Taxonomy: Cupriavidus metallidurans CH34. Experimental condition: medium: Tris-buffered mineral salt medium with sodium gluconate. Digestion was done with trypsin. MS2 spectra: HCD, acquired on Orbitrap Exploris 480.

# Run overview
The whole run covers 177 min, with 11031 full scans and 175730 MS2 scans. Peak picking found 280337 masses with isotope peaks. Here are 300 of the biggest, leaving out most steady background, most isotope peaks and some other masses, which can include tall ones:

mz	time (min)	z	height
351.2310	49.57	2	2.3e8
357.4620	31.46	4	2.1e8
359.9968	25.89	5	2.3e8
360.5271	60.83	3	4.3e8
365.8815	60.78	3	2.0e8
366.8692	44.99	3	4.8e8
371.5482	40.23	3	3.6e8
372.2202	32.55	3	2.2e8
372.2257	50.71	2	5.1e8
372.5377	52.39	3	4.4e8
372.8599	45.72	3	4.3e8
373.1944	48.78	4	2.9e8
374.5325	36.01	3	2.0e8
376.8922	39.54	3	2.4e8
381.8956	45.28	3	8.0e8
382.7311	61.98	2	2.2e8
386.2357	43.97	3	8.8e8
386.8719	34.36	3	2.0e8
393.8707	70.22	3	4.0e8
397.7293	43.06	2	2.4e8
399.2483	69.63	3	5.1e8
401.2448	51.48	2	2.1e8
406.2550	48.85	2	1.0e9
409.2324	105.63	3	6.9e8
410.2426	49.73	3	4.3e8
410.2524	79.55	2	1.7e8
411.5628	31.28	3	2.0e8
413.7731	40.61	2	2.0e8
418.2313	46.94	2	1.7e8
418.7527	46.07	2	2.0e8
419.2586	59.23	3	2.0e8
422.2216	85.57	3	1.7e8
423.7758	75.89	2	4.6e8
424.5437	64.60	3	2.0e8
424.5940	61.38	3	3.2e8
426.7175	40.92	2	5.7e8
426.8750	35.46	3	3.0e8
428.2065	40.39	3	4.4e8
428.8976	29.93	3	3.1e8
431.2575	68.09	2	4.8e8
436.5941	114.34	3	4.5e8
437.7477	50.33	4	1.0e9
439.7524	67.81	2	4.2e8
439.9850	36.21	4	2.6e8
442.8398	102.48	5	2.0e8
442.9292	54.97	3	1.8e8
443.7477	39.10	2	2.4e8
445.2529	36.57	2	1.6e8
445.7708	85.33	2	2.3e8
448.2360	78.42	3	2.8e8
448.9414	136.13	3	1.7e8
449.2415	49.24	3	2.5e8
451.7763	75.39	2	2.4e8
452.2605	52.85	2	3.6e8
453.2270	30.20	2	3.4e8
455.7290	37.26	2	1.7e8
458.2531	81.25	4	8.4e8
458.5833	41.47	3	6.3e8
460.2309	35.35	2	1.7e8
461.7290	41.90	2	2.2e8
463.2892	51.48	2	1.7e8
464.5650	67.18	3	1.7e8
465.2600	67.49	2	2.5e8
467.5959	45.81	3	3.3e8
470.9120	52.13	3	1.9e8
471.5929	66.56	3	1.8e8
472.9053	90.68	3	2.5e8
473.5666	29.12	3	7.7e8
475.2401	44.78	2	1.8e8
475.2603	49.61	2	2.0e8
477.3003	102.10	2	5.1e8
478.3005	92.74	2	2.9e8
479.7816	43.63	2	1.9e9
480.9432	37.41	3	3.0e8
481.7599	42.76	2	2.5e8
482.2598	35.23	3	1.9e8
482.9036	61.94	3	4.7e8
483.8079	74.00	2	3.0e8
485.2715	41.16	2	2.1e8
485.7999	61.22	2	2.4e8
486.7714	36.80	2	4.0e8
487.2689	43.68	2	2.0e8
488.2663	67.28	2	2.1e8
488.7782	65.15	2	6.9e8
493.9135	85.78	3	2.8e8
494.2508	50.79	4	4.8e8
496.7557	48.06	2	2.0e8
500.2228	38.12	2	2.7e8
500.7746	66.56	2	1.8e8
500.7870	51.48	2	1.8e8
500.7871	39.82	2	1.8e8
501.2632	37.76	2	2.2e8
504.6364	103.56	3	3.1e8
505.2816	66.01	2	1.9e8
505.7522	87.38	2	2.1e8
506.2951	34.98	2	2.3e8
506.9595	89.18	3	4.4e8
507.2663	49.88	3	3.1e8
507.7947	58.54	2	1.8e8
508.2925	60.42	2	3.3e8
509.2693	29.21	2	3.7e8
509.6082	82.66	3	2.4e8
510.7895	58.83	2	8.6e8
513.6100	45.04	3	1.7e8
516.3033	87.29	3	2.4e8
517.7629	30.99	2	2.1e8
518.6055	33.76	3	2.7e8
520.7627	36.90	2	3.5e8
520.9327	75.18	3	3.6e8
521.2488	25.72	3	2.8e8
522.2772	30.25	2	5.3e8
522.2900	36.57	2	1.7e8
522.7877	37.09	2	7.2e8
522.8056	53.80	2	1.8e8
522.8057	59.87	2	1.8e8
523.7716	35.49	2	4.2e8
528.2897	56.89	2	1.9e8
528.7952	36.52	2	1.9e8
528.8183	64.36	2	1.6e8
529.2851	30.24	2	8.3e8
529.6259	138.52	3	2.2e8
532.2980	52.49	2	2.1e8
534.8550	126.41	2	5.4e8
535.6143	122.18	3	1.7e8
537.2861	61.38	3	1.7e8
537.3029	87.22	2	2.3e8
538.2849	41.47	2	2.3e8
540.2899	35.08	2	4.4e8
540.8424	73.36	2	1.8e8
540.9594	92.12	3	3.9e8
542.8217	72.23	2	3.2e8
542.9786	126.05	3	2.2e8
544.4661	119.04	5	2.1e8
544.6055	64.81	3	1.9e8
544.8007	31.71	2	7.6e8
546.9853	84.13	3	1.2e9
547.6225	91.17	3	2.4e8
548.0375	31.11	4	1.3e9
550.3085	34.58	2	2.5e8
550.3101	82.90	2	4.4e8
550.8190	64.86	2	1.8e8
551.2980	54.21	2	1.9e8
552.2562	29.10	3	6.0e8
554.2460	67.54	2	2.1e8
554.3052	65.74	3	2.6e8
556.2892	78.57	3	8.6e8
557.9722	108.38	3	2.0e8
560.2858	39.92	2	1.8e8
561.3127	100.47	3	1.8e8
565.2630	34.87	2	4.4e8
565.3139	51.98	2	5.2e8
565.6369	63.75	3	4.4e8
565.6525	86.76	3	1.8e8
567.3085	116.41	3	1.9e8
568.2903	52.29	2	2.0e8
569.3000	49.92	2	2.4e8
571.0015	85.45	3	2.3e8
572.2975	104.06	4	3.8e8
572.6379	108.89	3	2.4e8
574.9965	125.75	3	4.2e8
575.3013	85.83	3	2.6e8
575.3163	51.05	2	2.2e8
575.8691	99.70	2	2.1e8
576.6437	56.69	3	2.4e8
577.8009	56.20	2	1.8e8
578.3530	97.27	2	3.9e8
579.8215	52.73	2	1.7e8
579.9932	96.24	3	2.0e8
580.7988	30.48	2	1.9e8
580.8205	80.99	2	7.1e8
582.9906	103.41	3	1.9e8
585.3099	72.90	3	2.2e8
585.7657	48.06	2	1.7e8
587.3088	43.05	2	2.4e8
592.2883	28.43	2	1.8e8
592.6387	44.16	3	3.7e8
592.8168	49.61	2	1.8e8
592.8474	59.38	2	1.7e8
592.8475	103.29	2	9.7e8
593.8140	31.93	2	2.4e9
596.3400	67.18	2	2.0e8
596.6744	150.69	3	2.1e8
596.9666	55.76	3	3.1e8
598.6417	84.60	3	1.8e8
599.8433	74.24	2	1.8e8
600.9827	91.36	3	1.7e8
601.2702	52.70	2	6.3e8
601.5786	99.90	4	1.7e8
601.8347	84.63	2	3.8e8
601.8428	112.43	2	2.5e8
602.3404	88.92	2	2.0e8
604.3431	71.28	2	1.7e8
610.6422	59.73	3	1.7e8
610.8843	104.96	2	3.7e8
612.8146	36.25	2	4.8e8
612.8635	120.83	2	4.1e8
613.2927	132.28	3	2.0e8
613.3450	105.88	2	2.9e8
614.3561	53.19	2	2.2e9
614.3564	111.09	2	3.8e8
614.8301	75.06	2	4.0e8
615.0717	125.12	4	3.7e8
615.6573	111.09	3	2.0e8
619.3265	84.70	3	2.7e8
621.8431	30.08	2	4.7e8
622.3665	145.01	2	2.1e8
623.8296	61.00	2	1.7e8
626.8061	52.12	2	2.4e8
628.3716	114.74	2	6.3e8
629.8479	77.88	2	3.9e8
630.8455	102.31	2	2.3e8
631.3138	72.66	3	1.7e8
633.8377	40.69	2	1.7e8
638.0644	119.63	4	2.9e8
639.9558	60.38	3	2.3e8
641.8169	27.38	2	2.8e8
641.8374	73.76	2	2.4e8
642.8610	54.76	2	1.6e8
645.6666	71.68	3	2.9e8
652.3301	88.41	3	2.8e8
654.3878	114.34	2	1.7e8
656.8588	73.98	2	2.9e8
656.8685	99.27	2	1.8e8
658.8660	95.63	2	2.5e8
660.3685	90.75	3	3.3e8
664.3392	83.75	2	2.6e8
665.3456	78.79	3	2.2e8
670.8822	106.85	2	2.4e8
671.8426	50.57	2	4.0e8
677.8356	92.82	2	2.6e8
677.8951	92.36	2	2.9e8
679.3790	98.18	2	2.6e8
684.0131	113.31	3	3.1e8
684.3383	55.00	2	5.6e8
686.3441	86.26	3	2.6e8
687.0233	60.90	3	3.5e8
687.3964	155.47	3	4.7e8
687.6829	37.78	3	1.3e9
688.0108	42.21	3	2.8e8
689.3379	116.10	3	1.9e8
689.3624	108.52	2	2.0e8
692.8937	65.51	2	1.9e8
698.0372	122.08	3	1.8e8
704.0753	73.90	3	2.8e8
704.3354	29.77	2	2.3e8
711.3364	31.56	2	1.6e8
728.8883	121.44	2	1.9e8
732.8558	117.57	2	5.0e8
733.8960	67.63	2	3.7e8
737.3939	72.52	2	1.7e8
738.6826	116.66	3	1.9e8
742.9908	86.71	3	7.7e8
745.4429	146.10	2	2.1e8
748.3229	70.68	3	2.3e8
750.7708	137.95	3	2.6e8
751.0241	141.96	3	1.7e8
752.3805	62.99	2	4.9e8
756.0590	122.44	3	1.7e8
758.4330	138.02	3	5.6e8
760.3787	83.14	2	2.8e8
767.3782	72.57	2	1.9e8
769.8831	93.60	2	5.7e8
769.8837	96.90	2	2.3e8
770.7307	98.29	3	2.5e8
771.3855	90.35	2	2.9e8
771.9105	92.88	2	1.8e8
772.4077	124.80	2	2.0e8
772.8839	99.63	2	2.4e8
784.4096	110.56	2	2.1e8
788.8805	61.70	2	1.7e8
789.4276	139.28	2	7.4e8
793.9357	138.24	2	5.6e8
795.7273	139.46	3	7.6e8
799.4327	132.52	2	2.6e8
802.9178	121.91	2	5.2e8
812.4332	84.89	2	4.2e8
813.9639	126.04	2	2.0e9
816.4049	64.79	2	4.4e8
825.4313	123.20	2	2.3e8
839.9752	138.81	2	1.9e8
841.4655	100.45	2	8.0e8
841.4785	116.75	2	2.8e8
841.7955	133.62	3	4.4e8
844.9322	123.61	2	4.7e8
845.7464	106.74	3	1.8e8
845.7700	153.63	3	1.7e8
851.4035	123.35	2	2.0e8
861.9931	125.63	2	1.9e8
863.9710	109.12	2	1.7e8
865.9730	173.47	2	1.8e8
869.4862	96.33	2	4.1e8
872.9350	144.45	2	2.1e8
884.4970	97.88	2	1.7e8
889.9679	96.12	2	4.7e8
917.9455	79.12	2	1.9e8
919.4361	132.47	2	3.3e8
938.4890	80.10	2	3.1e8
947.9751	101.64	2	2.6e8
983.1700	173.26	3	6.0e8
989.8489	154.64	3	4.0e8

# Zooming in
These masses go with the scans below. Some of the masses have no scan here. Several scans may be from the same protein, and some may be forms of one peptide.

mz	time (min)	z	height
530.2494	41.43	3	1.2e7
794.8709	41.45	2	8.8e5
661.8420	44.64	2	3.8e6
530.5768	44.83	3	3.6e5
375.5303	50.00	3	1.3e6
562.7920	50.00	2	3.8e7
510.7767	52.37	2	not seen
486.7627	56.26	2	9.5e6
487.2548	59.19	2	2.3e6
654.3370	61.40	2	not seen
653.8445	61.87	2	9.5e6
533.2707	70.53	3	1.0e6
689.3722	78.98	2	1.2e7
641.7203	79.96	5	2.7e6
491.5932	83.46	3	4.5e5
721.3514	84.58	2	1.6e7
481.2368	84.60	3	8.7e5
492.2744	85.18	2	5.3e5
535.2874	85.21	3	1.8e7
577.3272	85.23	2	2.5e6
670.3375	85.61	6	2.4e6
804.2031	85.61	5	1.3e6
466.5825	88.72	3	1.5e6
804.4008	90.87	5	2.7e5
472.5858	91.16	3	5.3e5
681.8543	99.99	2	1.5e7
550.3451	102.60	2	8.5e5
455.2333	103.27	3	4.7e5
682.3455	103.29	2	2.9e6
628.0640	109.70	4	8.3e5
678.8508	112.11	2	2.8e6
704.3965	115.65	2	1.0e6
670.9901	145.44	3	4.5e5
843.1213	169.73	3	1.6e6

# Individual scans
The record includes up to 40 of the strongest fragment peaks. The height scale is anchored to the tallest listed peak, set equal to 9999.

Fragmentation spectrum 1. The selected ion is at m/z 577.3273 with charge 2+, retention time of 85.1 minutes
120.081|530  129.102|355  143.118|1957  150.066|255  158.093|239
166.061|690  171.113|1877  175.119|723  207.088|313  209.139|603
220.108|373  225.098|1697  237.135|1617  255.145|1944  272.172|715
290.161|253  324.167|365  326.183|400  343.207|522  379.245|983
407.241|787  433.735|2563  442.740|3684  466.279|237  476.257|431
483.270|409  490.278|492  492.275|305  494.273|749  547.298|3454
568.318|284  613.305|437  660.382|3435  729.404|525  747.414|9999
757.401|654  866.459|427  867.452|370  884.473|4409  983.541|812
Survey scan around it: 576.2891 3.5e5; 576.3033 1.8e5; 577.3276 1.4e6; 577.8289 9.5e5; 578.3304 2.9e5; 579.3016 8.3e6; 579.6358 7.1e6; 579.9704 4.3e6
Ranking:
* GLVHSIGFAPR: secure, 99%
Marked peaks: 175.119 = y1 | 272.172 = y2 | 343.207 = y3 | 490.278 = y4 | 547.298 = y5 | 660.382 = y6 | 747.414 = y7 | 884.473 = y8 | 442.740 = y8²⁺ | 983.541 = y9 | 492.275 = y9²⁺ | 171.113 = b2 | 407.241 = b4 | 494.273 = b5 | 158.093 = y1-NH3 | 255.145 = y2-NH3 | 326.183 = y3-NH3 | 729.404 = y7-H2O | 866.459 = y8-H2O | 867.452 = y8-NH3 | 433.735 = y8-H2O²⁺ | 483.270 = y9-H2O²⁺ | 476.257 = b5-H2O | 143.118 = a2 | 379.245 = a4 | 466.279 = a5 | 568.318 = parent-H2O²⁺ | 207.088 = HS-H2O internal | 209.139 = VH-CO internal | 225.098 = HS internal | 237.135 = VH internal | 324.167 = VHS internal | 120.081 = F immonium

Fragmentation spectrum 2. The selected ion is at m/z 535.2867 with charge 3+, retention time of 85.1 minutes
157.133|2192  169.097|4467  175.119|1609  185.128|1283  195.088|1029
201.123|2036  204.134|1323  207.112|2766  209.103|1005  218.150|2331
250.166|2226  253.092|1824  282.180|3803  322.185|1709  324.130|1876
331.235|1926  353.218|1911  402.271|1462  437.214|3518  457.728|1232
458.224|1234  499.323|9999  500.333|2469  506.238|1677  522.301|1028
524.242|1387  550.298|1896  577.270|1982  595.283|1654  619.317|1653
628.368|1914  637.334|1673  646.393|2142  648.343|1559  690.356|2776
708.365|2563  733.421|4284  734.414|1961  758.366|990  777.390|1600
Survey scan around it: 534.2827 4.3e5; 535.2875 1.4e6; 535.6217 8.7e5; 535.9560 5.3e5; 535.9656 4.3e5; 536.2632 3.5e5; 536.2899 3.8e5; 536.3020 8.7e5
Ranking:
* IAHDISAYSFPALAK: secure, 99%
Marked peaks: 218.150 = y2 | 331.235 = y3 | 402.271 = y4 | 499.323 = y5 | 250.166 = y5²⁺ | 646.393 = y6 | 733.421 = y7 | 185.128 = b2 | 322.185 = b3 | 437.214 = b4 | 550.298 = b5 | 637.334 = b6 | 708.365 = b7 | 201.123 = y2-NH3 | 619.317 = b6-H2O | 690.356 = b7-H2O | 157.133 = a2 | 522.301 = a5 | 169.097 = PA internal | 209.103 = AH internal | 253.092 = HD internal | 282.180 = PAL internal | 324.130 = AHD internal | 353.218 = PALA internal

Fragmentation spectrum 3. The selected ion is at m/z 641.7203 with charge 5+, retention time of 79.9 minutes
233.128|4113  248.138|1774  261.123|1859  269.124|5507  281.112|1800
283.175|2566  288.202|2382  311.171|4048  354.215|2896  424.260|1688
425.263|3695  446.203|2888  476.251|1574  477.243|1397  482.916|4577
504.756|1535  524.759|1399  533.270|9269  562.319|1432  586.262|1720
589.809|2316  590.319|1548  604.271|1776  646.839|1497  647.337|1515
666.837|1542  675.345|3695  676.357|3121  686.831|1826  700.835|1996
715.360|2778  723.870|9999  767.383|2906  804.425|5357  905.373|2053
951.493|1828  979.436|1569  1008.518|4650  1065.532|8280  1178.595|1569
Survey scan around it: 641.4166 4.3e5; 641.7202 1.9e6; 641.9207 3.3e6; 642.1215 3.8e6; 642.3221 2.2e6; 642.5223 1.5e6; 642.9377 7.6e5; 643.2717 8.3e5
Ranking:
* PYGQSAWDGKPGGVISASPGNIGGFGANHHLR: secure, 99%
Marked peaks: 288.202 = y2 | 425.263 = y3 | 562.319 = y4 | 676.357 = y5 | 804.425 = y7 | 951.493 = y8 | 476.251 = y8²⁺ | 1008.518 = y9 | 504.756 = y9²⁺ | 1065.532 = y10 | 533.270 = y10²⁺ | 1178.595 = y11 | 589.809 = y11²⁺ | 646.839 = y12²⁺ | 675.345 = y13²⁺ | 723.870 = y14²⁺ | 482.916 = y14³⁺ | 767.383 = y15²⁺ | 261.123 = b2 | 446.203 = b4 | 604.271 = b6 | 905.373 = b8 | 700.835 = b14²⁺ | 524.759 = y10-NH3²⁺ | 666.837 = y13-NH3²⁺ | 715.360 = y14-NH3²⁺ | 586.262 = b6-H2O | 233.128 = a2 | 269.124 = PGN internal | 283.175 = GKP internal | 311.171 = PGGV internal | 647.337 = y12²⁺+i

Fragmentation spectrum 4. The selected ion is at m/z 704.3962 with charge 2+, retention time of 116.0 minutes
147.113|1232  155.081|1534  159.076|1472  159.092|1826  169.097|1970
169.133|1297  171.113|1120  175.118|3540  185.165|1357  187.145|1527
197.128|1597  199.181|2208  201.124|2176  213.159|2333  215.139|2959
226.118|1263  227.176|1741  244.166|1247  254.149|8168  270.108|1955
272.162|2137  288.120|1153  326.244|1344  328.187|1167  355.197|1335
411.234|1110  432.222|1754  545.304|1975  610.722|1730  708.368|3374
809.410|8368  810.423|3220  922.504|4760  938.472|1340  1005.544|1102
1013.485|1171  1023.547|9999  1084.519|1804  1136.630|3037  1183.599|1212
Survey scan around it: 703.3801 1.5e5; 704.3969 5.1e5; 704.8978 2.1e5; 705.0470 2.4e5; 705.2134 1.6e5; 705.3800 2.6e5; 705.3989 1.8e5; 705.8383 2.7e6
Ranking:
* ASLLTLTYLGAER: secure, 99%
Marked peaks: 175.118 = y1 | 432.222 = y4 | 545.304 = y5 | 708.368 = y6 | 809.410 = y7 | 922.504 = y8 | 1023.547 = y9 | 1136.630 = y10 | 159.076 = b2 | 272.162 = b3 | 1005.544 = y9-H2O | 254.149 = b3-H2O | 244.166 = a3 | 171.113 = LG internal | 187.145 = LT-CO internal | 197.128 = LT-H2O internal | 199.181 = LL-CO internal | 201.124 = SL internal | 215.139 = LT internal | 227.176 = LL internal

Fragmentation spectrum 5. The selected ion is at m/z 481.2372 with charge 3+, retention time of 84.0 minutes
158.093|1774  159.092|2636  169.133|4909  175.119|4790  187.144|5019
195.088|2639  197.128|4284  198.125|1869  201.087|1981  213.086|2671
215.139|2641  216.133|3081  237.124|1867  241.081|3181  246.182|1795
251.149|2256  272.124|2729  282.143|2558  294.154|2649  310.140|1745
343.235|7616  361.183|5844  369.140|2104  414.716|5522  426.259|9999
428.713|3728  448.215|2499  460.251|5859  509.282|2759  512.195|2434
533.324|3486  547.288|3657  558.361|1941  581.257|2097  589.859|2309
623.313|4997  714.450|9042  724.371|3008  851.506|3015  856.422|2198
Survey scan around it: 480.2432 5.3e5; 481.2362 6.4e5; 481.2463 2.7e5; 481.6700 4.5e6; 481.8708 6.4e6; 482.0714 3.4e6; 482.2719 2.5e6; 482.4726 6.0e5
Ranking:
* EGAELAFTYVGER: probable, 90%
Marked peaks: 175.119 = y1 | 361.183 = y3 | 460.251 = y4 | 623.313 = y5 | 158.093 = y1-NH3 | 369.140 = b4-H2O

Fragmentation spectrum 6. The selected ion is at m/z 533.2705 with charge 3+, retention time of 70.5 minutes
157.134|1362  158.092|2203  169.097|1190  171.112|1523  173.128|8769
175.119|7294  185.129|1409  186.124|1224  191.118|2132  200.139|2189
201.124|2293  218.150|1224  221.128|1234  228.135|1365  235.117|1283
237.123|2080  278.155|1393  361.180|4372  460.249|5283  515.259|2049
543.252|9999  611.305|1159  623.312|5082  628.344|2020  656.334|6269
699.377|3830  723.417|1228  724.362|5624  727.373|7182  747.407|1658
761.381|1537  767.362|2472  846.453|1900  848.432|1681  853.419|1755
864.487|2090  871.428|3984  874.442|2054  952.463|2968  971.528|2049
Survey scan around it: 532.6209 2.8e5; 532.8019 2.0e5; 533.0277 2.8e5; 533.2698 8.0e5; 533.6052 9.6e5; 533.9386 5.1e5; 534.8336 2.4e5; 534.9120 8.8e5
Relative to scan 5, this peptide measures about 156.10 Da heavier. The peaks in common include that scan's y1, y3, y4 and y5.
Ranking:
* REGAELAFTYVGER: secure, 99%
Marked peaks: 175.119 = y1 | 361.180 = y3 | 460.249 = y4 | 623.312 = y5 | 724.362 = y6 | 871.428 = y7 | 543.252 = b5 | 656.334 = b6 | 727.373 = b7 | 874.442 = b8 | 158.092 = y1-NH3 | 853.419 = y7-H2O | 515.259 = a5 | 628.344 = a6 | 699.377 = a7 | 157.134 = LA-CO internal | 185.129 = LA internal

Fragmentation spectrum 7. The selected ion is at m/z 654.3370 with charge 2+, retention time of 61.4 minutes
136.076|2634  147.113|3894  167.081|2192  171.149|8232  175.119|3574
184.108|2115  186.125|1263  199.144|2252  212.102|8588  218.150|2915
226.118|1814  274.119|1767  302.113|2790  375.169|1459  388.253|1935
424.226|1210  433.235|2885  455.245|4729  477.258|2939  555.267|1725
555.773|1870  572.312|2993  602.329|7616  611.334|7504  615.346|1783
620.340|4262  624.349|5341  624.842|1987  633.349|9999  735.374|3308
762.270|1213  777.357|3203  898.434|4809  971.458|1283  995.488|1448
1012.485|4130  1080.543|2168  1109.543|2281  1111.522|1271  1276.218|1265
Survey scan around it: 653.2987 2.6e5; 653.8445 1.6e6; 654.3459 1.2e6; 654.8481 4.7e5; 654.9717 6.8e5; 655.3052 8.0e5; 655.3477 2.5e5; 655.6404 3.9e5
Ranking:
* VVPNYN[Deamidated]TMGLAK: secure, 99%
Marked peaks: 147.113 = y1 | 218.150 = y2 | 388.253 = y4 | 620.340 = y6 | 735.374 = y7 | 898.434 = y8 | 1012.485 = y9 | 1109.543 = y10 | 555.267 = y10²⁺ | 199.144 = b2 | 602.329 = y6-H2O | 171.149 = a2 | 375.169 = PNY internal | 136.076 = Y immonium | 555.773 = y10²⁺+i

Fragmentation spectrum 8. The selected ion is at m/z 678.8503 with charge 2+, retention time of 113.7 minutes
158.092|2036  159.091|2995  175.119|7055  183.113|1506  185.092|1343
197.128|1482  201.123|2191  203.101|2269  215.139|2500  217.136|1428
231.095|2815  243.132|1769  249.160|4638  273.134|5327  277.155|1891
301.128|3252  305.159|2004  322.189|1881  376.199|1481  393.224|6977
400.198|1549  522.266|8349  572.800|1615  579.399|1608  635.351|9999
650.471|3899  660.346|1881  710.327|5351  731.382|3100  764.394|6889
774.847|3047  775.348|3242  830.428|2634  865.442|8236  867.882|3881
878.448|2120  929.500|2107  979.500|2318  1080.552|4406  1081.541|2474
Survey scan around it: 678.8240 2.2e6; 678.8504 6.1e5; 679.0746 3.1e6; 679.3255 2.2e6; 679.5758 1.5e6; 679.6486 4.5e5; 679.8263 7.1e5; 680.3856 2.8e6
Ranking:
* YLTTFAAWVER: secure, 99%
Marked peaks: 175.119 = y1 | 660.346 = y5 | 731.382 = y6 | 878.448 = y7 | 979.500 = y8 | 1080.552 = y9 | 277.155 = b2 | 158.092 = y1-NH3 | 249.160 = a2 | 159.091 = W immonium

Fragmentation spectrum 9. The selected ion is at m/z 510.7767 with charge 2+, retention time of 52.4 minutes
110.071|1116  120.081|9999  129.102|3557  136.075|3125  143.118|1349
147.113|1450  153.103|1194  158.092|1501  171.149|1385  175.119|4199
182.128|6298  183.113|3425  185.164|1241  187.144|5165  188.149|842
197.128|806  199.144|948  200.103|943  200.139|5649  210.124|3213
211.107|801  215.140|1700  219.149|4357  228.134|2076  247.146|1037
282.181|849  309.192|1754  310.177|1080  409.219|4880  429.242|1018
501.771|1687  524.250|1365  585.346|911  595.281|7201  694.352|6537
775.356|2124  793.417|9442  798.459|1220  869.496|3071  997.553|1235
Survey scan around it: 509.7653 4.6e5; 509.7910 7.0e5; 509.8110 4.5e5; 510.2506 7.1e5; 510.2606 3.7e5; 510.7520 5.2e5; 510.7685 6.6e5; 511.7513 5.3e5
Ranking:
* QVVVADFSR: secure, 99%
Marked peaks: 175.119 = y1 | 409.219 = y3 | 524.250 = y4 | 595.281 = y5 | 694.352 = y6 | 793.417 = y7 | 228.134 = b2 | 158.092 = y1-NH3 | 210.124 = b2-H2O | 211.107 = b2-NH3 | 309.192 = b3-H2O | 310.177 = b3-NH3 | 200.139 = a2 | 501.771 = parent-H2O²⁺ | 171.149 = VV-CO internal | 199.144 = VV internal | 120.081 = F immonium

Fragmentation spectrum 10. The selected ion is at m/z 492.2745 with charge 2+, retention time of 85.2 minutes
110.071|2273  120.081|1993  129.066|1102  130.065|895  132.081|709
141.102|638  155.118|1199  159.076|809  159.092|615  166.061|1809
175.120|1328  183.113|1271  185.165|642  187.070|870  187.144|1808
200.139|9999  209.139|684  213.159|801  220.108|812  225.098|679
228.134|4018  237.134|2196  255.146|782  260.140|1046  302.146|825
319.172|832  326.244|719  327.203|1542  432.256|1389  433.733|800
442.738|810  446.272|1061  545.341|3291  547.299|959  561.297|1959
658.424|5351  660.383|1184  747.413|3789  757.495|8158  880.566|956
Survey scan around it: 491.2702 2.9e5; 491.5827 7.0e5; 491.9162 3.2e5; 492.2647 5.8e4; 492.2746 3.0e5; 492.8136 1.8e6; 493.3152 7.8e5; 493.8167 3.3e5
Compared with scan 1, the neutral mass is about 170.11 Da lighter. Shared peaks include scan 1's y1, y5, y6, y7 and y8²⁺. Shifted by that mass: scan 1's b4 to 237.134 (b2 here).
Ranking:
* VHSIGFAPR: secure, 99%
Marked peaks: 175.120 = y1 | 547.299 = y5 | 660.383 = y6 | 747.413 = y7 | 442.738 = y8²⁺ | 237.134 = b2 | 255.146 = y2-NH3 | 433.733 = y8-H2O²⁺ | 209.139 = a2 | 110.071 = H immonium | 120.081 = F immonium

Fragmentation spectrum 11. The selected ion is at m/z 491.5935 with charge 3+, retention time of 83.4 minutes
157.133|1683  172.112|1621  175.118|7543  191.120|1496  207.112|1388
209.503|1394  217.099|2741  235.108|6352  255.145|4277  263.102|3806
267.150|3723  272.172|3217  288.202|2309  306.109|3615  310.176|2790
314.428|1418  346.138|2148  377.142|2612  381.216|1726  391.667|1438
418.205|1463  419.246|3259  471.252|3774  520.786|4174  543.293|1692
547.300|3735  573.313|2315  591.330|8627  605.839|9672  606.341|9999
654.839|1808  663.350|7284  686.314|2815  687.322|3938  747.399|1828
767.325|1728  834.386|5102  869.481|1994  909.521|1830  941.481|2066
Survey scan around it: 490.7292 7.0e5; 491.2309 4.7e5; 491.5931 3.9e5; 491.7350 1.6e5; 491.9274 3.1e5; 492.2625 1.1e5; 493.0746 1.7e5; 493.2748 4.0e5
Compared with scan 1, the neutral mass is about 319.12 Da heavier. Recurring here: scan 1's y1, y2 and y5.
Ranking:
* FDGLVH[Carbamidomethyl]SIGFAPR: favoured, 70%
Marked peaks: 175.118 = y1 | 272.172 = y2 | 547.300 = y5 | 471.252 = y8²⁺ | 520.786 = y9²⁺ | 605.839 = y11²⁺ | 663.350 = y12²⁺ | 263.102 = b2 | 255.145 = y2-NH3 | 654.839 = y12-NH3²⁺ | 235.108 = a2 | 606.341 = y11²⁺+i

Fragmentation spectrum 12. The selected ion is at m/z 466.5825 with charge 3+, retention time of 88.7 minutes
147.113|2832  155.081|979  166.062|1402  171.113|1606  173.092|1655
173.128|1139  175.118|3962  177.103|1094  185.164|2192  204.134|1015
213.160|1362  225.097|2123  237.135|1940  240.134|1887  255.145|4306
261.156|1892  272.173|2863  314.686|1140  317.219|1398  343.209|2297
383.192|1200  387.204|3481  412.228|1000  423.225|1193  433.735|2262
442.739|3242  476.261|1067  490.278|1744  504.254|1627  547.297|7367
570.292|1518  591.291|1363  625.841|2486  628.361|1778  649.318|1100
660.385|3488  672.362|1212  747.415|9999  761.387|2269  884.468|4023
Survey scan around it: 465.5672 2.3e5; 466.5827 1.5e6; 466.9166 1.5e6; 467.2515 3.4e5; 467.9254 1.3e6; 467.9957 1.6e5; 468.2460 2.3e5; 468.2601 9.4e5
Compared with scan 1, this peptide measures about 244.09 Da heavier. Shared peaks include that scan's y2, y3, y4, y5, y6, y7, y8 and y8²⁺.
Ranking:
* FD[Dehydrated]GLVHSIGFAPR: probable, 85%
Marked peaks: 175.118 = y1 | 272.173 = y2 | 343.209 = y3 | 490.278 = y4 | 547.297 = y5 | 660.385 = y6 | 747.415 = y7 | 884.468 = y8 | 442.739 = y8²⁺ | 625.841 = y12²⁺ | 255.145 = y2-NH3 | 433.735 = y8-H2O²⁺ | 171.113 = GL internal | 185.164 = LV-CO internal | 213.160 = LV internal | 225.097 = HS internal | 237.135 = VH internal

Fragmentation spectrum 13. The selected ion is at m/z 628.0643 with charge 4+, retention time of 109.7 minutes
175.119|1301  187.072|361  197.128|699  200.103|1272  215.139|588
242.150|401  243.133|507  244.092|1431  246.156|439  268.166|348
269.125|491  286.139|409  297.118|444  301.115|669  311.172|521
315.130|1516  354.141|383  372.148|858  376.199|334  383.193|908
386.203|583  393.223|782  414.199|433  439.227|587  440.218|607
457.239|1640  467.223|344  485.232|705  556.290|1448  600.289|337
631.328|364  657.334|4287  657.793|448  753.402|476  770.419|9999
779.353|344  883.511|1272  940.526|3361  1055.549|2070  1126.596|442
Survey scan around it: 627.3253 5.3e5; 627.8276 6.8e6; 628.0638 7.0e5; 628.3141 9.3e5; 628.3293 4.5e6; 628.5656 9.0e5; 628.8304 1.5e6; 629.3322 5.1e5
Ranking:
* LEAAGLADLVELDSAGTHDYHVGR: uncertain, 60%
Marked peaks: 175.119 = y1 | 631.328 = y5 | 657.793 = y12²⁺ | 243.133 = b2 | 215.139 = a2
Probably mixed in: AGADGILTYFAR, 2+, precursor 627.83. Ions: 200.103 = b3 | 246.156 = y2 | 315.130 = b4 | 372.148 = b5 | 393.223 = y3 | 485.232 = b6 | 556.290 = y4 | 657.334 = y5 | 770.419 = y6 | 940.526 = y8 | 1055.549 = y9

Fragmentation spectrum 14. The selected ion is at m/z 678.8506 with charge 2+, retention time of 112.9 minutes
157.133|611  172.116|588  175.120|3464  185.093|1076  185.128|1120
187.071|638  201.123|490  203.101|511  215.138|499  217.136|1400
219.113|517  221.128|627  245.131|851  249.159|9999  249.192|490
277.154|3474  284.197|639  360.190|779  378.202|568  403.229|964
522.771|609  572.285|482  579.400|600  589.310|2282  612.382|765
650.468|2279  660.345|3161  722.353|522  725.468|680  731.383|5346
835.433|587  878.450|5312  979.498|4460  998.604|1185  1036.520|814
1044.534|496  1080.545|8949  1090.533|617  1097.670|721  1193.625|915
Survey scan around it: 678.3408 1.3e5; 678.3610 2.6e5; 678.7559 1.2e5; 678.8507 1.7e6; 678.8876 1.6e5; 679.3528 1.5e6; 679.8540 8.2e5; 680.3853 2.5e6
Same precursor as scan 8. Shared peaks include scan 8's b2, y1, y5, y6, y7, y8 and y9.
Ranking:
* YLTTFAAWVER: secure, 99%
Marked peaks: 175.120 = y1 | 403.229 = y3 | 589.310 = y4 | 660.345 = y5 | 731.383 = y6 | 878.450 = y7 | 979.498 = y8 | 1080.545 = y9 | 1193.625 = y10 | 277.154 = b2 | 378.202 = b3 | 572.285 = y4-NH3 | 360.190 = b3-H2O | 249.159 = a2 | 185.093 = TT-H2O internal | 203.101 = TT internal | 215.138 = LT internal | 219.113 = FA internal

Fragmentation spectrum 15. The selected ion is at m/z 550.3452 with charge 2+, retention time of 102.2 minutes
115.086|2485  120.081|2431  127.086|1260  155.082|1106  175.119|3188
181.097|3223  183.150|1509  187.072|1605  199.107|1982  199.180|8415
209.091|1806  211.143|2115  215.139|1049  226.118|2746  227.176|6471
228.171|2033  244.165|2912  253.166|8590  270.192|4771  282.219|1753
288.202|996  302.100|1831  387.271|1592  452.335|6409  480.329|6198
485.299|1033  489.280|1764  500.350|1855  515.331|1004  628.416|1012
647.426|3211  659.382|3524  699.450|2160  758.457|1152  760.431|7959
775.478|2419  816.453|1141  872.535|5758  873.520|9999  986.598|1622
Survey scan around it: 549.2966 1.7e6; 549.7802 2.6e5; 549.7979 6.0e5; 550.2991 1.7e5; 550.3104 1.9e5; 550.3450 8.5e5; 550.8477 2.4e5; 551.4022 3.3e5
Ranking:
* ILITGLLSNR: secure, 99%
Marked peaks: 175.119 = y1 | 489.280 = y4 | 659.382 = y6 | 760.431 = y7 | 873.520 = y8 | 986.598 = y9 | 227.176 = b2 | 199.180 = a2

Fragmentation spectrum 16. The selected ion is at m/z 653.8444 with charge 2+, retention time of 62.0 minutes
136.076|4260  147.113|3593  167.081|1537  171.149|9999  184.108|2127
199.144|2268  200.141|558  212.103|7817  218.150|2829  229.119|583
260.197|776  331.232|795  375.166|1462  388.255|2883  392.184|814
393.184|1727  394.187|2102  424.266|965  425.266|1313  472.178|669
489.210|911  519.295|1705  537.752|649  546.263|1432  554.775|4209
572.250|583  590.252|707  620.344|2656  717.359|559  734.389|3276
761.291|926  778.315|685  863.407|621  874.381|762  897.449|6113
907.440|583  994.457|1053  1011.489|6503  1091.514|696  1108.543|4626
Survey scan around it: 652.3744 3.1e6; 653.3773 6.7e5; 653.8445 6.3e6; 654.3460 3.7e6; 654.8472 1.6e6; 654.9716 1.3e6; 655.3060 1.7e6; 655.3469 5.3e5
Compared with scan 7, the neutral mass is about 0.99 Da lighter. Shared peaks include scan 7's b2, y1, y2, y4 and y6. Shifted by that mass, divided by the ion's charge: that scan's y7 to 734.389, y8 to 897.449, y9 to 1011.489, y10 to 1108.543, y10²⁺ to 554.775.
Ranking:
* VVPNYNTMGLAK: secure, 99%
Marked peaks: 147.113 = y1 | 218.150 = y2 | 331.232 = y3 | 388.255 = y4 | 519.295 = y5 | 620.344 = y6 | 734.389 = y7 | 897.449 = y8 | 1011.489 = y9 | 1108.543 = y10 | 554.775 = y10²⁺ | 199.144 = b2 | 200.141 = y2-H2O | 717.359 = y7-NH3 | 994.457 = y9-NH3 | 1091.514 = y10-NH3 | 546.263 = y10-NH3²⁺ | 171.149 = a2 | 184.108 = PN-CO internal | 212.103 = PN internal | 375.166 = PNY internal | 489.210 = PNYN internal | 590.252 = PNYNT internal | 136.076 = Y immonium

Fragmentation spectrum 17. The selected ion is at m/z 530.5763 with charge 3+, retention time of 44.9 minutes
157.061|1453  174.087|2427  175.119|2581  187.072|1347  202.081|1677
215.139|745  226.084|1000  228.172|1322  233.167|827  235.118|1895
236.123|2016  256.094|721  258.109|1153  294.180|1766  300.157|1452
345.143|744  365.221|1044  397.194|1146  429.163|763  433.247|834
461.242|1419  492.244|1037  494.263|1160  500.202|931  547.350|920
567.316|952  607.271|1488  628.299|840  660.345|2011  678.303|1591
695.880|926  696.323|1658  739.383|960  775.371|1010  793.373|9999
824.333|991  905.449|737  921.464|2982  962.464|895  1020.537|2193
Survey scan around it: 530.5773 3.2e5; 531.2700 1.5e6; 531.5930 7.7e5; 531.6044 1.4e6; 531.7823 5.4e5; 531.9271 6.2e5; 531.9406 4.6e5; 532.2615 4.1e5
Ranking:
* LFDDHGNIAN[Deamidated]ESTR: probable, 85%
Marked peaks: 175.119 = y1 | 492.244 = y4 | 607.271 = y5 | 678.303 = y6 | 905.449 = y8 | 962.464 = y9 | 233.167 = a2

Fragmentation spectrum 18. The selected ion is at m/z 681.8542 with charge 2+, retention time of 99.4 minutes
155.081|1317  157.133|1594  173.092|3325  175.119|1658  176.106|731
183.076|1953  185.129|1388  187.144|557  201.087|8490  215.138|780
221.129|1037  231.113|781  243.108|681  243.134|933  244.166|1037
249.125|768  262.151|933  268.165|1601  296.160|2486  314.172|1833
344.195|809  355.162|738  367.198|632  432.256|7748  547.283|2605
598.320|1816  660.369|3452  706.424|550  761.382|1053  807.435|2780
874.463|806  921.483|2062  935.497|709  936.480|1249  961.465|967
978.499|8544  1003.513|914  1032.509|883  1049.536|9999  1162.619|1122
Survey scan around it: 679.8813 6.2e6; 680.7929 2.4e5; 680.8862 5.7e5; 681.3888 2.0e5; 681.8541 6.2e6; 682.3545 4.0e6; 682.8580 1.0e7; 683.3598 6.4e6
Ranking:
* EAIAGNFLDGLSR: secure, 99%
Marked peaks: 175.119 = y1 | 262.151 = y2 | 432.256 = y4 | 547.283 = y5 | 660.369 = y6 | 807.435 = y7 | 921.483 = y8 | 978.499 = y9 | 1049.536 = y10 | 1162.619 = y11 | 201.087 = b2 | 314.172 = b3 | 961.465 = y9-NH3 | 1032.509 = y10-NH3 | 183.076 = b2-H2O | 296.160 = b3-H2O | 367.198 = b4-H2O | 173.092 = a2 | 157.133 = AI-CO internal | 185.129 = AI internal | 243.108 = AGN internal

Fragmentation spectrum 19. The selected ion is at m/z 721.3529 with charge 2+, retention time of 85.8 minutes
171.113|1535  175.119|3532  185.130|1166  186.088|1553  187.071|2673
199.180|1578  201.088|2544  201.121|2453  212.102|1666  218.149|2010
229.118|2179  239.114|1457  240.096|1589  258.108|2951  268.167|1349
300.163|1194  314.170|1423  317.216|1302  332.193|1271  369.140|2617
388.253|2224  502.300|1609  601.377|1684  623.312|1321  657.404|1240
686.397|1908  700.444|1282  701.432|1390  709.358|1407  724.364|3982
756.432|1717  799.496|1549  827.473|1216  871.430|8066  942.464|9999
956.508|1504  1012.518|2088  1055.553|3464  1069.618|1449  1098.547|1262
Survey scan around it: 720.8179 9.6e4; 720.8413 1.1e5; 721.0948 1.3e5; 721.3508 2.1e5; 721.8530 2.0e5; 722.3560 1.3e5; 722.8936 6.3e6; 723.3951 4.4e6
Compared with scan 6, the neutral mass is about 156.10 Da lighter. The peaks in common include scan 6's y1, y5, y6 and y7.
Ranking:
* EGAELAFTYVGER: secure, 99%
Marked peaks: 175.119 = y1 | 623.312 = y5 | 724.364 = y6 | 871.430 = y7 | 942.464 = y8 | 1055.553 = y9 | 187.071 = b2 | 258.108 = b3 | 240.096 = b3-H2O | 369.140 = b4-H2O | 185.130 = LA internal | 201.088 = AE internal | 314.170 = AEL internal

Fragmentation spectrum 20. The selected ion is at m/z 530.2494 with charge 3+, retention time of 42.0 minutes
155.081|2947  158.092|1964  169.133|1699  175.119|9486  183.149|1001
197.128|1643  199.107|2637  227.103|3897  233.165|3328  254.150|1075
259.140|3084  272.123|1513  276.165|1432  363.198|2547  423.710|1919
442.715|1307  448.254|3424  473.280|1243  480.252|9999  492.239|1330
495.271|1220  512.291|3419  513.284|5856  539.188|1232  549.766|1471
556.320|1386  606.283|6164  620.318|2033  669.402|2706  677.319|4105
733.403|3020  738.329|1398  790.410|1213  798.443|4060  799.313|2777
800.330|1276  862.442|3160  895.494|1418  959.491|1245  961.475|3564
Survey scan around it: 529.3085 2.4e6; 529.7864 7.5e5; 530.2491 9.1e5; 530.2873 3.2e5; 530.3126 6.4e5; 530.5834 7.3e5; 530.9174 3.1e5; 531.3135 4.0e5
Relative to scan 17, this peptide measures about 0.98 Da lighter. The peaks in common include that scan's y1 and y4. Shifted by that mass: scan 17's y5 to 606.283, y6 to 677.319, y9 to 961.475.
Ranking:
* LFDDHGNIANESTR: secure, 99%
Marked peaks: 175.119 = y1 | 276.165 = y2 | 363.198 = y3 | 492.239 = y4 | 606.283 = y5 | 677.319 = y6 | 790.410 = y7 | 961.475 = y9 | 549.766 = y10²⁺ | 738.329 = y13²⁺ | 158.092 = y1-NH3 | 259.140 = y2-NH3 | 233.165 = a2

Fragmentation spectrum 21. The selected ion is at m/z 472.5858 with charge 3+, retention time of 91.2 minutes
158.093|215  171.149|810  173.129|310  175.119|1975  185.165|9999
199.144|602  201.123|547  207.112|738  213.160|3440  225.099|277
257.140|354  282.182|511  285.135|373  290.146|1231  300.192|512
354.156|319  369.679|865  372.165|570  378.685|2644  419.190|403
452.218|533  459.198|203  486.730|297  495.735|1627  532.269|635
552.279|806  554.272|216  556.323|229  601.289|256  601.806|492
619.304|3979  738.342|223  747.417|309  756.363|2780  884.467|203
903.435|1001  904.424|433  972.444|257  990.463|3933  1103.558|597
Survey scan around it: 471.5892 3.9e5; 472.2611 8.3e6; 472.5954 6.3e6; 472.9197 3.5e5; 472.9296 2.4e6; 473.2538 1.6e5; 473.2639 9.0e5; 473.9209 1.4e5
Relative to scan 12, the neutral mass is about 18.01 Da heavier. Shared peaks include scan 12's y1, y7 and y8.
Ranking:
* FDGLVHSIGFAPR: probable, 90%
Marked peaks: 175.119 = y1 | 747.417 = y7 | 884.467 = y8 | 532.269 = b5 | 756.363 = b7 | 378.685 = b7²⁺ | 158.093 = y1-NH3 | 738.342 = b7-H2O | 369.679 = b7-H2O²⁺

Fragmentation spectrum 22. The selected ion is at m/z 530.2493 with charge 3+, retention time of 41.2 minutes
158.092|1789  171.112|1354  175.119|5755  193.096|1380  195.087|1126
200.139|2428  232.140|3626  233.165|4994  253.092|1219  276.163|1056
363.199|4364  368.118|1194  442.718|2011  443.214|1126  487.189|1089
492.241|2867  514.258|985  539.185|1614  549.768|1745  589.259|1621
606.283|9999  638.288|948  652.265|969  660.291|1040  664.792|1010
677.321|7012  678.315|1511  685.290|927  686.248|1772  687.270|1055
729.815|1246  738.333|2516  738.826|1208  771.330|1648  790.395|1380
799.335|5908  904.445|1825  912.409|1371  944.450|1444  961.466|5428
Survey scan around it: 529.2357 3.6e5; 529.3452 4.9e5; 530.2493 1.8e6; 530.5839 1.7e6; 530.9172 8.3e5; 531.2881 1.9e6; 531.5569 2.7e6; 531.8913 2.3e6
Same precursor as scan 20. The peaks in common include that scan's y3, y4, y5, y6, y7, y9, y10²⁺ and y13²⁺.
Ranking:
* LFDDHGNIANESTR: secure, 99%
Marked peaks: 175.119 = y1 | 276.163 = y2 | 363.199 = y3 | 492.241 = y4 | 606.283 = y5 | 677.321 = y6 | 790.395 = y7 | 904.445 = y8 | 961.466 = y9 | 549.768 = y10²⁺ | 664.792 = y12²⁺ | 738.333 = y13²⁺ | 685.290 = b6 | 799.335 = b7 | 912.409 = b8 | 158.092 = y1-NH3 | 589.259 = y5-NH3 | 660.291 = y6-NH3 | 944.450 = y9-NH3 | 729.815 = y13-NH3²⁺ | 233.165 = a2 | 195.087 = HG internal | 253.092 = DH internal | 368.118 = DDH internal

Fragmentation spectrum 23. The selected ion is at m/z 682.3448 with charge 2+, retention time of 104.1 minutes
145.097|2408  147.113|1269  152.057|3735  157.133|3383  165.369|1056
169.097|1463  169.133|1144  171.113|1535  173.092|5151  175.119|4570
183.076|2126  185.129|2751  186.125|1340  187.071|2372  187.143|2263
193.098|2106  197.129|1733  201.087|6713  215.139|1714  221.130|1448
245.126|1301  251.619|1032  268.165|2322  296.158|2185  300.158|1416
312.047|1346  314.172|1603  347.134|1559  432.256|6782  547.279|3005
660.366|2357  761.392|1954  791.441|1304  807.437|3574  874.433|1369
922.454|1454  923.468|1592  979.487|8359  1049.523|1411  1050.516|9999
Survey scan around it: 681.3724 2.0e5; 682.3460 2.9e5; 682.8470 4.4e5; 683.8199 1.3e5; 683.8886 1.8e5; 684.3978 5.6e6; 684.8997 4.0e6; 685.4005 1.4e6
Compared with scan 18, the neutral mass is about 0.98 Da heavier. Recurring here: that scan's b2, b3, y1, y4, y5, y6 and y7. Moved by the same mass: that scan's y8 to 922.454, y9 to 979.487, y10 to 1050.516.
Ranking:
* EAIAGN[Deamidated]FLDGLSR: secure, 99%
Marked peaks: 175.119 = y1 | 432.256 = y4 | 547.279 = y5 | 660.366 = y6 | 807.437 = y7 | 922.454 = y8 | 979.487 = y9 | 1050.516 = y10 | 201.087 = b2 | 314.172 = b3 | 245.126 = y2-NH3 | 183.076 = b2-H2O | 296.158 = b3-H2O | 173.092 = a2 | 157.133 = AI-CO internal | 171.113 = GL internal | 185.129 = AI internal

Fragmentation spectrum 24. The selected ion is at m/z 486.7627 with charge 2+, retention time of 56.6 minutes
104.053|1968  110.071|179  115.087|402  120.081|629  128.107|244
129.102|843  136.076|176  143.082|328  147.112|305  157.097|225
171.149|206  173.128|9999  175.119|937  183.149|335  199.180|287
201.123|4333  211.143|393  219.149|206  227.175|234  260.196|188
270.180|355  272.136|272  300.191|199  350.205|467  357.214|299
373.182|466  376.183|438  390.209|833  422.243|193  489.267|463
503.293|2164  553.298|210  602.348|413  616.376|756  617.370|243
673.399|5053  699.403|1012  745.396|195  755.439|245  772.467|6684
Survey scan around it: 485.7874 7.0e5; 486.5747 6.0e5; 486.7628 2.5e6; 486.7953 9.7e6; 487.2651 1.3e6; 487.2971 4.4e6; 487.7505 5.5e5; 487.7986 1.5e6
Ranking:
* AAMPLLNDK: probable, 90%
Marked peaks: 147.112 = y1 | 376.183 = y3 | 489.267 = y4 | 602.348 = y5 | 699.403 = y6 | 350.205 = y6²⁺ | 143.082 = b2 | 129.102 = y1-H2O | 115.087 = a2 | 104.053 = M immonium
Probably mixed in: TVVGIITNR, 2+, precursor 486.80. Ions: 175.119 = y1 | 201.123 = b2 | 300.191 = b3 | 357.214 = b4 | 390.209 = y3 | 503.293 = y4 | 616.376 = y5 | 673.399 = y6 | 772.467 = y7

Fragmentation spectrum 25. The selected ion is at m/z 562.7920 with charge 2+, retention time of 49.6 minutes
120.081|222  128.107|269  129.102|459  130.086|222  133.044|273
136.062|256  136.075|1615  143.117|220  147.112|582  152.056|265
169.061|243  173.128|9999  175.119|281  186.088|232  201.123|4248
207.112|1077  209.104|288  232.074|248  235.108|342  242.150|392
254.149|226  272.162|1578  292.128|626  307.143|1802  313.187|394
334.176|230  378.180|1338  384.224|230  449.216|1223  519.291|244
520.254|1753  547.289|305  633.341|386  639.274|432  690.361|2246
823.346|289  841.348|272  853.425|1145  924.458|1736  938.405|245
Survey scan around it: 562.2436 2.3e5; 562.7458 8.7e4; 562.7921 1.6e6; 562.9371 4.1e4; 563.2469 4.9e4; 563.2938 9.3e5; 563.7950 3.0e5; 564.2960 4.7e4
Ranking:
* SIAYGIAAAC[Carbamidomethyl]K: secure, 99%
Marked peaks: 147.112 = y1 | 307.143 = y2 | 378.180 = y3 | 449.216 = y4 | 520.254 = y5 | 633.341 = y6 | 690.361 = y7 | 853.425 = y8 | 924.458 = y9 | 201.123 = b2 | 272.162 = b3 | 129.102 = y1-H2O | 130.086 = y1-NH3 | 254.149 = b3-H2O | 173.128 = a2 | 207.112 = AY-CO internal | 232.074 = AC[Carbamidomethyl] internal | 235.108 = AY internal | 242.150 = GIA internal | 292.128 = AYG internal | 313.187 = GIAA internal | 334.176 = YGI internal | 133.044 = C(cam) immonium | 136.075 = Y immonium

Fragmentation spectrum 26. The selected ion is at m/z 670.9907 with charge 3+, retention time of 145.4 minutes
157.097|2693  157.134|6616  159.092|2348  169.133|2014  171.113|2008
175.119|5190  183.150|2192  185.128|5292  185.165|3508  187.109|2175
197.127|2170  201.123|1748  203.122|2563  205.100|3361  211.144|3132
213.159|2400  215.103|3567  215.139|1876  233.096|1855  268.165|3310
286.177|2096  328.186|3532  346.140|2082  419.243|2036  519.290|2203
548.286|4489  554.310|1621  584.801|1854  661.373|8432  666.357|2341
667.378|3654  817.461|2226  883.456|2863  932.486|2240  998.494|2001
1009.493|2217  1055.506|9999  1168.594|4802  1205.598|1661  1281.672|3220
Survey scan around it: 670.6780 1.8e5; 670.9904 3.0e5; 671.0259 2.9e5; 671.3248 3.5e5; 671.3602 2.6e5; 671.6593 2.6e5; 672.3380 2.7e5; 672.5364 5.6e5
Ranking:
* VLDYIEDAC[Carbamidomethyl]DGVIEMLR: secure, 99%
Marked peaks: 175.119 = y1 | 419.243 = y3 | 548.286 = y4 | 661.373 = y5 | 817.461 = y7 | 932.486 = y8 | 213.159 = b2 | 328.186 = b3 | 185.165 = a2

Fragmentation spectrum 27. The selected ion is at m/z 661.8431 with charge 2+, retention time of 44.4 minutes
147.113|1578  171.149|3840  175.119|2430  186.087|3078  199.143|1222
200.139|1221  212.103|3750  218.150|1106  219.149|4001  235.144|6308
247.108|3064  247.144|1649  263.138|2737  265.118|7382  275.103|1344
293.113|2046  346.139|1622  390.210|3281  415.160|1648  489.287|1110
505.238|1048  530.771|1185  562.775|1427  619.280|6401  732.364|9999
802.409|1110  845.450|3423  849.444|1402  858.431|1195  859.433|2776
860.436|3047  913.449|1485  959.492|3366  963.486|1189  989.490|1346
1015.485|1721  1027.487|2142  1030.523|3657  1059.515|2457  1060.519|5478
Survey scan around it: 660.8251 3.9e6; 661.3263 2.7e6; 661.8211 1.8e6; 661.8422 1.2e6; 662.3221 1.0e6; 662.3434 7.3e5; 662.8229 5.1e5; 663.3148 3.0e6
Relative to scan 16, the neutral mass is about 16.00 Da heavier. The peaks in common include scan 16's b2, y1 and y2. Shifted by that mass, divided by the ion's charge: that scan's y8 to 913.449, y9 to 1027.487, y10²⁺ to 562.775.
Ranking:
* VVPNYNTM[Oxidation]GLAK: probable, 90%
Marked peaks: 147.113 = y1 | 218.150 = y2 | 913.449 = y8 | 1027.487 = y9 | 562.775 = y10²⁺ | 199.143 = b2 | 200.139 = y2-H2O | 732.364 = y7-H2O | 849.444 = y8-CH4SO | 963.486 = y9-CH4SO | 505.238 = y9-H2O²⁺ | 530.771 = y10-CH4SO²⁺ | 171.149 = a2
Probably mixed in: EYANIINDQSR, 2+, precursor 661.82. Ions: 175.119 = y1 | 293.113 = b2 | 390.210 = y3 | 619.280 = y5 | 845.450 = y7 | 959.492 = y8 | 1030.523 = y9

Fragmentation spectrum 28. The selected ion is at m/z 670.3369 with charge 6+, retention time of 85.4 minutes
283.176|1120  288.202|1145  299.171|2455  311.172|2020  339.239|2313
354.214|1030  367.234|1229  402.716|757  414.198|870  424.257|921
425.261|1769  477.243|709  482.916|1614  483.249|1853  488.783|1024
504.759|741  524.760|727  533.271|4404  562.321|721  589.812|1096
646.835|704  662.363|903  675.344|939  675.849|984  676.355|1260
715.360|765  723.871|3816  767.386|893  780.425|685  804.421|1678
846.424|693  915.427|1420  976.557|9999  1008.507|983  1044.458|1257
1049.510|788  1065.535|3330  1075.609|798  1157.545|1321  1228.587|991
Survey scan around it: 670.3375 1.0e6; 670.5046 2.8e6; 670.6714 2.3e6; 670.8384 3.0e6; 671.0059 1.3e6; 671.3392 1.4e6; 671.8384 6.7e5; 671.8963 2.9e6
Relative to scan 3, the neutral mass is about 812.41 Da heavier. Shared peaks include that scan's y10, y10²⁺, y11²⁺, y12²⁺, y13²⁺, y14²⁺, y14³⁺ and y15²⁺.
Ranking:
* NAIDVGSRPYGQSAWDGKPGGVISASPGNIGGFGANHHLR: probable, 90%
Marked peaks: 288.202 = y2 | 425.261 = y3 | 562.321 = y4 | 804.421 = y7 | 402.716 = y7²⁺ | 1008.507 = y9 | 504.759 = y9²⁺ | 1065.535 = y10 | 533.271 = y10²⁺ | 589.812 = y11²⁺ | 646.835 = y12²⁺ | 675.344 = y13²⁺ | 723.871 = y14²⁺ | 482.916 = y14³⁺ | 767.386 = y15²⁺ | 846.424 = y17²⁺ | 299.171 = b3 | 414.198 = b4 | 524.760 = y10-NH3²⁺ | 715.360 = y14-NH3²⁺ | 283.176 = GKP internal | 311.172 = PGGV internal | 424.257 = PGGVI internal | 483.249 = y14³⁺+i | 675.849 = y13²⁺+i | 676.355 = y13²⁺+2i

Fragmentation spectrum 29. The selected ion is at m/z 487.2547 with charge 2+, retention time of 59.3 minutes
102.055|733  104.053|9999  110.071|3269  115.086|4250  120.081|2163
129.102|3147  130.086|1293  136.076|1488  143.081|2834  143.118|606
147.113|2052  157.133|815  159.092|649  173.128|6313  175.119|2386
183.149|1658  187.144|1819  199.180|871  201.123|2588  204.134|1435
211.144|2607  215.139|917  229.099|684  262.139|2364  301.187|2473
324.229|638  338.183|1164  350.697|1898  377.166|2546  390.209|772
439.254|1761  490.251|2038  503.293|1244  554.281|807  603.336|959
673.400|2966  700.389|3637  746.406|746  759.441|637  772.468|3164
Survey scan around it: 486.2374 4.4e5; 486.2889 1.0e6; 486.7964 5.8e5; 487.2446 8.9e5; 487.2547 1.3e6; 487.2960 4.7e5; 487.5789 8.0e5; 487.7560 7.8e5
Against scan 24, this peptide measures about 0.98 Da heavier. The peaks in common include that scan's b2 and y1. Shifted by that mass, divided by the ion's charge: that scan's y3 to 377.166, y4 to 490.251, y5 to 603.336, y6 to 700.389, y6²⁺ to 350.697.
Ranking:
* AAMPLLN[Deamidated]DK: secure, 99%
Marked peaks: 147.113 = y1 | 262.139 = y2 | 377.166 = y3 | 490.251 = y4 | 603.336 = y5 | 700.389 = y6 | 350.697 = y6²⁺ | 143.081 = b2 | 129.102 = y1-H2O | 130.086 = y1-NH3 | 115.086 = a2 | 183.149 = PL-CO internal | 211.144 = PL internal | 229.099 = MP internal | 324.229 = PLL internal | 439.254 = PLLN[Deamidated] internal | 554.281 = PLLN[Deamidated]D internal | 104.053 = M immonium

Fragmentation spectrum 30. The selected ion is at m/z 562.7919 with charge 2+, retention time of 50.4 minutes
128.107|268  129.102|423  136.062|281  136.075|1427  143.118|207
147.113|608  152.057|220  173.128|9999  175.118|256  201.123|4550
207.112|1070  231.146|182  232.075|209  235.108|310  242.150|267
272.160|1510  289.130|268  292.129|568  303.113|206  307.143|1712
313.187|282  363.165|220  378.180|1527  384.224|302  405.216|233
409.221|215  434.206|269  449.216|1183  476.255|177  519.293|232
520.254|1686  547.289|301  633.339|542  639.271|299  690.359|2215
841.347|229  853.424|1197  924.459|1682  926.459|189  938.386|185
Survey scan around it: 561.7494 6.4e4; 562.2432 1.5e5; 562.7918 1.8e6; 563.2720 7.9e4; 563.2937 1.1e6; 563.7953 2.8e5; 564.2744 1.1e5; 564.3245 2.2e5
The same precursor as scan 25. Shared peaks include scan 25's y2, y3, y4, y5, y6, y7, y8 and y9.
Ranking:
* SIAYGIAAAC[Carbamidomethyl]K: secure, 99%
Marked peaks: 147.113 = y1 | 307.143 = y2 | 378.180 = y3 | 449.216 = y4 | 520.254 = y5 | 633.339 = y6 | 690.359 = y7 | 853.424 = y8 | 924.459 = y9 | 201.123 = b2 | 272.160 = b3 | 129.102 = y1-H2O | 289.130 = y2-H2O | 173.128 = a2 | 207.112 = AY-CO internal | 232.075 = AC[Carbamidomethyl] internal | 235.108 = AY internal | 242.150 = GIA internal | 292.129 = AYG internal | 303.113 = AAC[Carbamidomethyl] internal | 313.187 = GIAA internal | 136.075 = Y immonium

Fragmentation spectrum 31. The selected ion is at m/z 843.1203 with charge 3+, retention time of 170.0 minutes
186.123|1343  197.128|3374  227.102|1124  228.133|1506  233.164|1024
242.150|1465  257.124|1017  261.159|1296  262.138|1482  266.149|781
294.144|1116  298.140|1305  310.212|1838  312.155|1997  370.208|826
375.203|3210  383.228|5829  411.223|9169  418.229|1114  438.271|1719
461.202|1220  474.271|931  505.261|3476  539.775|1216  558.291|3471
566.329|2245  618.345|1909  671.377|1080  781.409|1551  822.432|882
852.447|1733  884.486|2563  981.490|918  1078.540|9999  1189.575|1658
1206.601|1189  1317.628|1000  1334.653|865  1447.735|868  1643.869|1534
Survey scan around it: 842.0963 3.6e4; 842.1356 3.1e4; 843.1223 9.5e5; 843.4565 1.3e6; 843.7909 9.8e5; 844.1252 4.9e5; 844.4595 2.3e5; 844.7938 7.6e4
Ranking:
* [Gln->pyro-Glu]-QSLVFLNVPVLQQPEAYISGVDK: secure, 99%
Marked peaks: 262.138 = y2 | 418.229 = y4 | 505.261 = y5 | 618.345 = y6 | 781.409 = y7 | 852.447 = y8 | 981.490 = y9 | 1078.540 = y10 | 539.775 = y10²⁺ | 1206.601 = y11 | 1334.653 = y12 | 1447.735 = y13 | 1643.869 = y15 | 822.432 = y15²⁺ | 312.155 = b3 | 411.223 = b4 | 558.291 = b5 | 671.377 = b6 | 884.486 = b8 | 1189.575 = y11-NH3 | 1317.628 = y12-NH3 | 294.144 = b3-H2O | 383.228 = a4 | 197.128 = VP internal | 227.102 = PE internal | 228.133 = LN internal | 233.164 = FL-CO internal | 242.150 = LQ internal | 257.124 = QQ internal | 261.159 = FL internal | 298.140 = PEA internal | 310.212 = PVL internal | 370.208 = LQQ internal | 375.203 = FLN internal | 438.271 = PVLQ internal | 461.202 = PEAY internal | 474.271 = VFLN internal | 566.329 = PVLQQ internal

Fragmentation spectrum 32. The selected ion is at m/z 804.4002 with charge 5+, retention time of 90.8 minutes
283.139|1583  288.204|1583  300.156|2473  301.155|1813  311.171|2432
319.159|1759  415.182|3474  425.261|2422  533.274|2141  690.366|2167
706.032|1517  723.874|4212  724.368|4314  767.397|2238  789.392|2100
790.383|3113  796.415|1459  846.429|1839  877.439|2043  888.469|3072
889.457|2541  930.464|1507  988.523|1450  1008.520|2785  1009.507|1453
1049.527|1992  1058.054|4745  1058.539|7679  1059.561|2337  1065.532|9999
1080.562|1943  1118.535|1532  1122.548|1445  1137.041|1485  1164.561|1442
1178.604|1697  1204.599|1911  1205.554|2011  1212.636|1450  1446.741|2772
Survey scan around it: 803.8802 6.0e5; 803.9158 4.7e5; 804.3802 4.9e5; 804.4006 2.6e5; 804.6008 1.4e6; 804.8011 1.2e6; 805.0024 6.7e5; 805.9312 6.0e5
Relative to scan 28, the neutral mass is about 0.99 Da heavier. Shared peaks include scan 28's y2, y3, y9, y10, y10²⁺, y14²⁺, y15²⁺ and y17²⁺. Shifted by that mass: scan 28's b3 to 300.156, b4 to 415.182.
Ranking:
* N[Deamidated]AIDVGSRPYGQSAWDGKPGGVISASPGNIGGFGANHHLR: probable, 90%
Marked peaks: 288.204 = y2 | 425.261 = y3 | 1008.520 = y9 | 1065.532 = y10 | 533.274 = y10²⁺ | 1178.604 = y11 | 1446.741 = y14 | 723.874 = y14²⁺ | 767.397 = y15²⁺ | 846.429 = y17²⁺ | 1009.507 = y21²⁺ | 1058.054 = y22²⁺ | 300.156 = b3 | 415.182 = b4 | 1049.527 = y22-NH3²⁺ | 311.171 = PGGV internal

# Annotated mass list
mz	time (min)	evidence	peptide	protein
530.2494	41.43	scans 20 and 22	LFDDHGNIANESTR	NADPH-dependent FMN reductase (Q1LLS6)
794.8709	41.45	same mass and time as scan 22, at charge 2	LFDDHGNIANESTR	NADPH-dependent FMN reductase (Q1LLS6)
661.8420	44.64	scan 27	VVPNYNTM[Oxidation]GLAK	fabI
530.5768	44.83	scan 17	LFDDHGNIAN[Deamidated]ESTR	NADPH-dependent FMN reductase (Q1LLS6)
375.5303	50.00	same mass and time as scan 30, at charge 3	SIAYGIAAAC[Carbamidomethyl]K	fabI
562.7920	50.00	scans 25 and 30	SIAYGIAAAC[Carbamidomethyl]K	fabI
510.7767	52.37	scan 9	QVVVADFSR	ptpA
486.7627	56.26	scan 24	AAMPLLNDK	fabI
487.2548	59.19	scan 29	AAMPLLN[Deamidated]DK	fabI
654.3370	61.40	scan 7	VVPNYN[Deamidated]TMGLAK	fabI
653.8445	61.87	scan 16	VVPNYNTMGLAK	fabI
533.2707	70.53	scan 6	REGAELAFTYVGER	fabI
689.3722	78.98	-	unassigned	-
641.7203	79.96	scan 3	PYGQSAWDGKPGGVISASPGNIGGFGANHHLR	NADPH-dependent FMN reductase (Q1LLS6)
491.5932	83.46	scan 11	FDGLVH[Carbamidomethyl]SIGFAPR (uncertain)	fabI, if the peptide is right
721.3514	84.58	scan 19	EGAELAFTYVGER	fabI
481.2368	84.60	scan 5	EGAELAFTYVGER	fabI
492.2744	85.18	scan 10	VHSIGFAPR	fabI
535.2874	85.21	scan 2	IAHDISAYSFPALAK	fabI
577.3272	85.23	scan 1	GLVHSIGFAPR	fabI
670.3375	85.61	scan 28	NAIDVGSRPYGQSAWDGKPGGVISASPGNIGGFGANHHLR	NADPH-dependent FMN reductase (Q1LLS6)
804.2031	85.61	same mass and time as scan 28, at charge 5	NAIDVGSRPYGQSAWDGKPGGVISASPGNIGGFGANHHLR	NADPH-dependent FMN reductase (Q1LLS6)
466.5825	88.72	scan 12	FD[Dehydrated]GLVHSIGFAPR	fabI
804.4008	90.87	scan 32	N[Deamidated]AIDVGSRPYGQSAWDGKPGGVISASPGNIGGFGANHHLR	NADPH-dependent FMN reductase (Q1LLS6)
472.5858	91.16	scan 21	FDGLVHSIGFAPR	fabI
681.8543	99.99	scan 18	EAIAGNFLDGLSR	fabI
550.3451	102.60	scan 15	ILITGLLSNR	fabI
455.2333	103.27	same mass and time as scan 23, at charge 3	EAIAGN[Deamidated]FLDGLSR	fabI
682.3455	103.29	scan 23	EAIAGN[Deamidated]FLDGLSR	fabI
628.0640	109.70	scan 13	LEAAGLADLVELDSAGTHDYHVGR (uncertain)	ptpA, if the peptide is right
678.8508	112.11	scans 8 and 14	YLTTFAAWVER	NADPH-dependent FMN reductase (Q1LLS6)
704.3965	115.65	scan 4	ASLLTLTYLGAER	fabI
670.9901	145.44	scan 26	VLDYIEDAC[Carbamidomethyl]DGVIEMLR	ptpA
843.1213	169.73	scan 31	[Gln->pyro-Glu]-QSLVFLNVPVLQQPEAYISGVDK	NADPH-dependent FMN reductase (Q1LLS6)

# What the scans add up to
- Scans 1, 2, 4, 5, 6, 7, 10, 12, 15, 16, 18, 19, 21, 23, 24, 25, 27, 29 and 30: 12 peptides of Enoyl-[acyl-carrier-protein] reductase [NADH] (fabI, Q1LLF0). These scans cover residues 9-43, 85-110 and 115-163 of its 260 residues. Scan 11 may belong here too.
- Scans 3, 8, 14, 17, 20, 22, 28, 31 and 32: 5 peptides of NADPH-dependent FMN reductase (Rmet_2021, Q1LLS6). These scans cover residues 90-166 and 172-182 of its 186 residues.
- Scans 9 and 26: 2 peptides of protein-tyrosine-phosphatase (ptpA, Q1LPL8). These scans cover residues 75-83 and 139-155 of its 159 residues. Scan 13 may belong here too.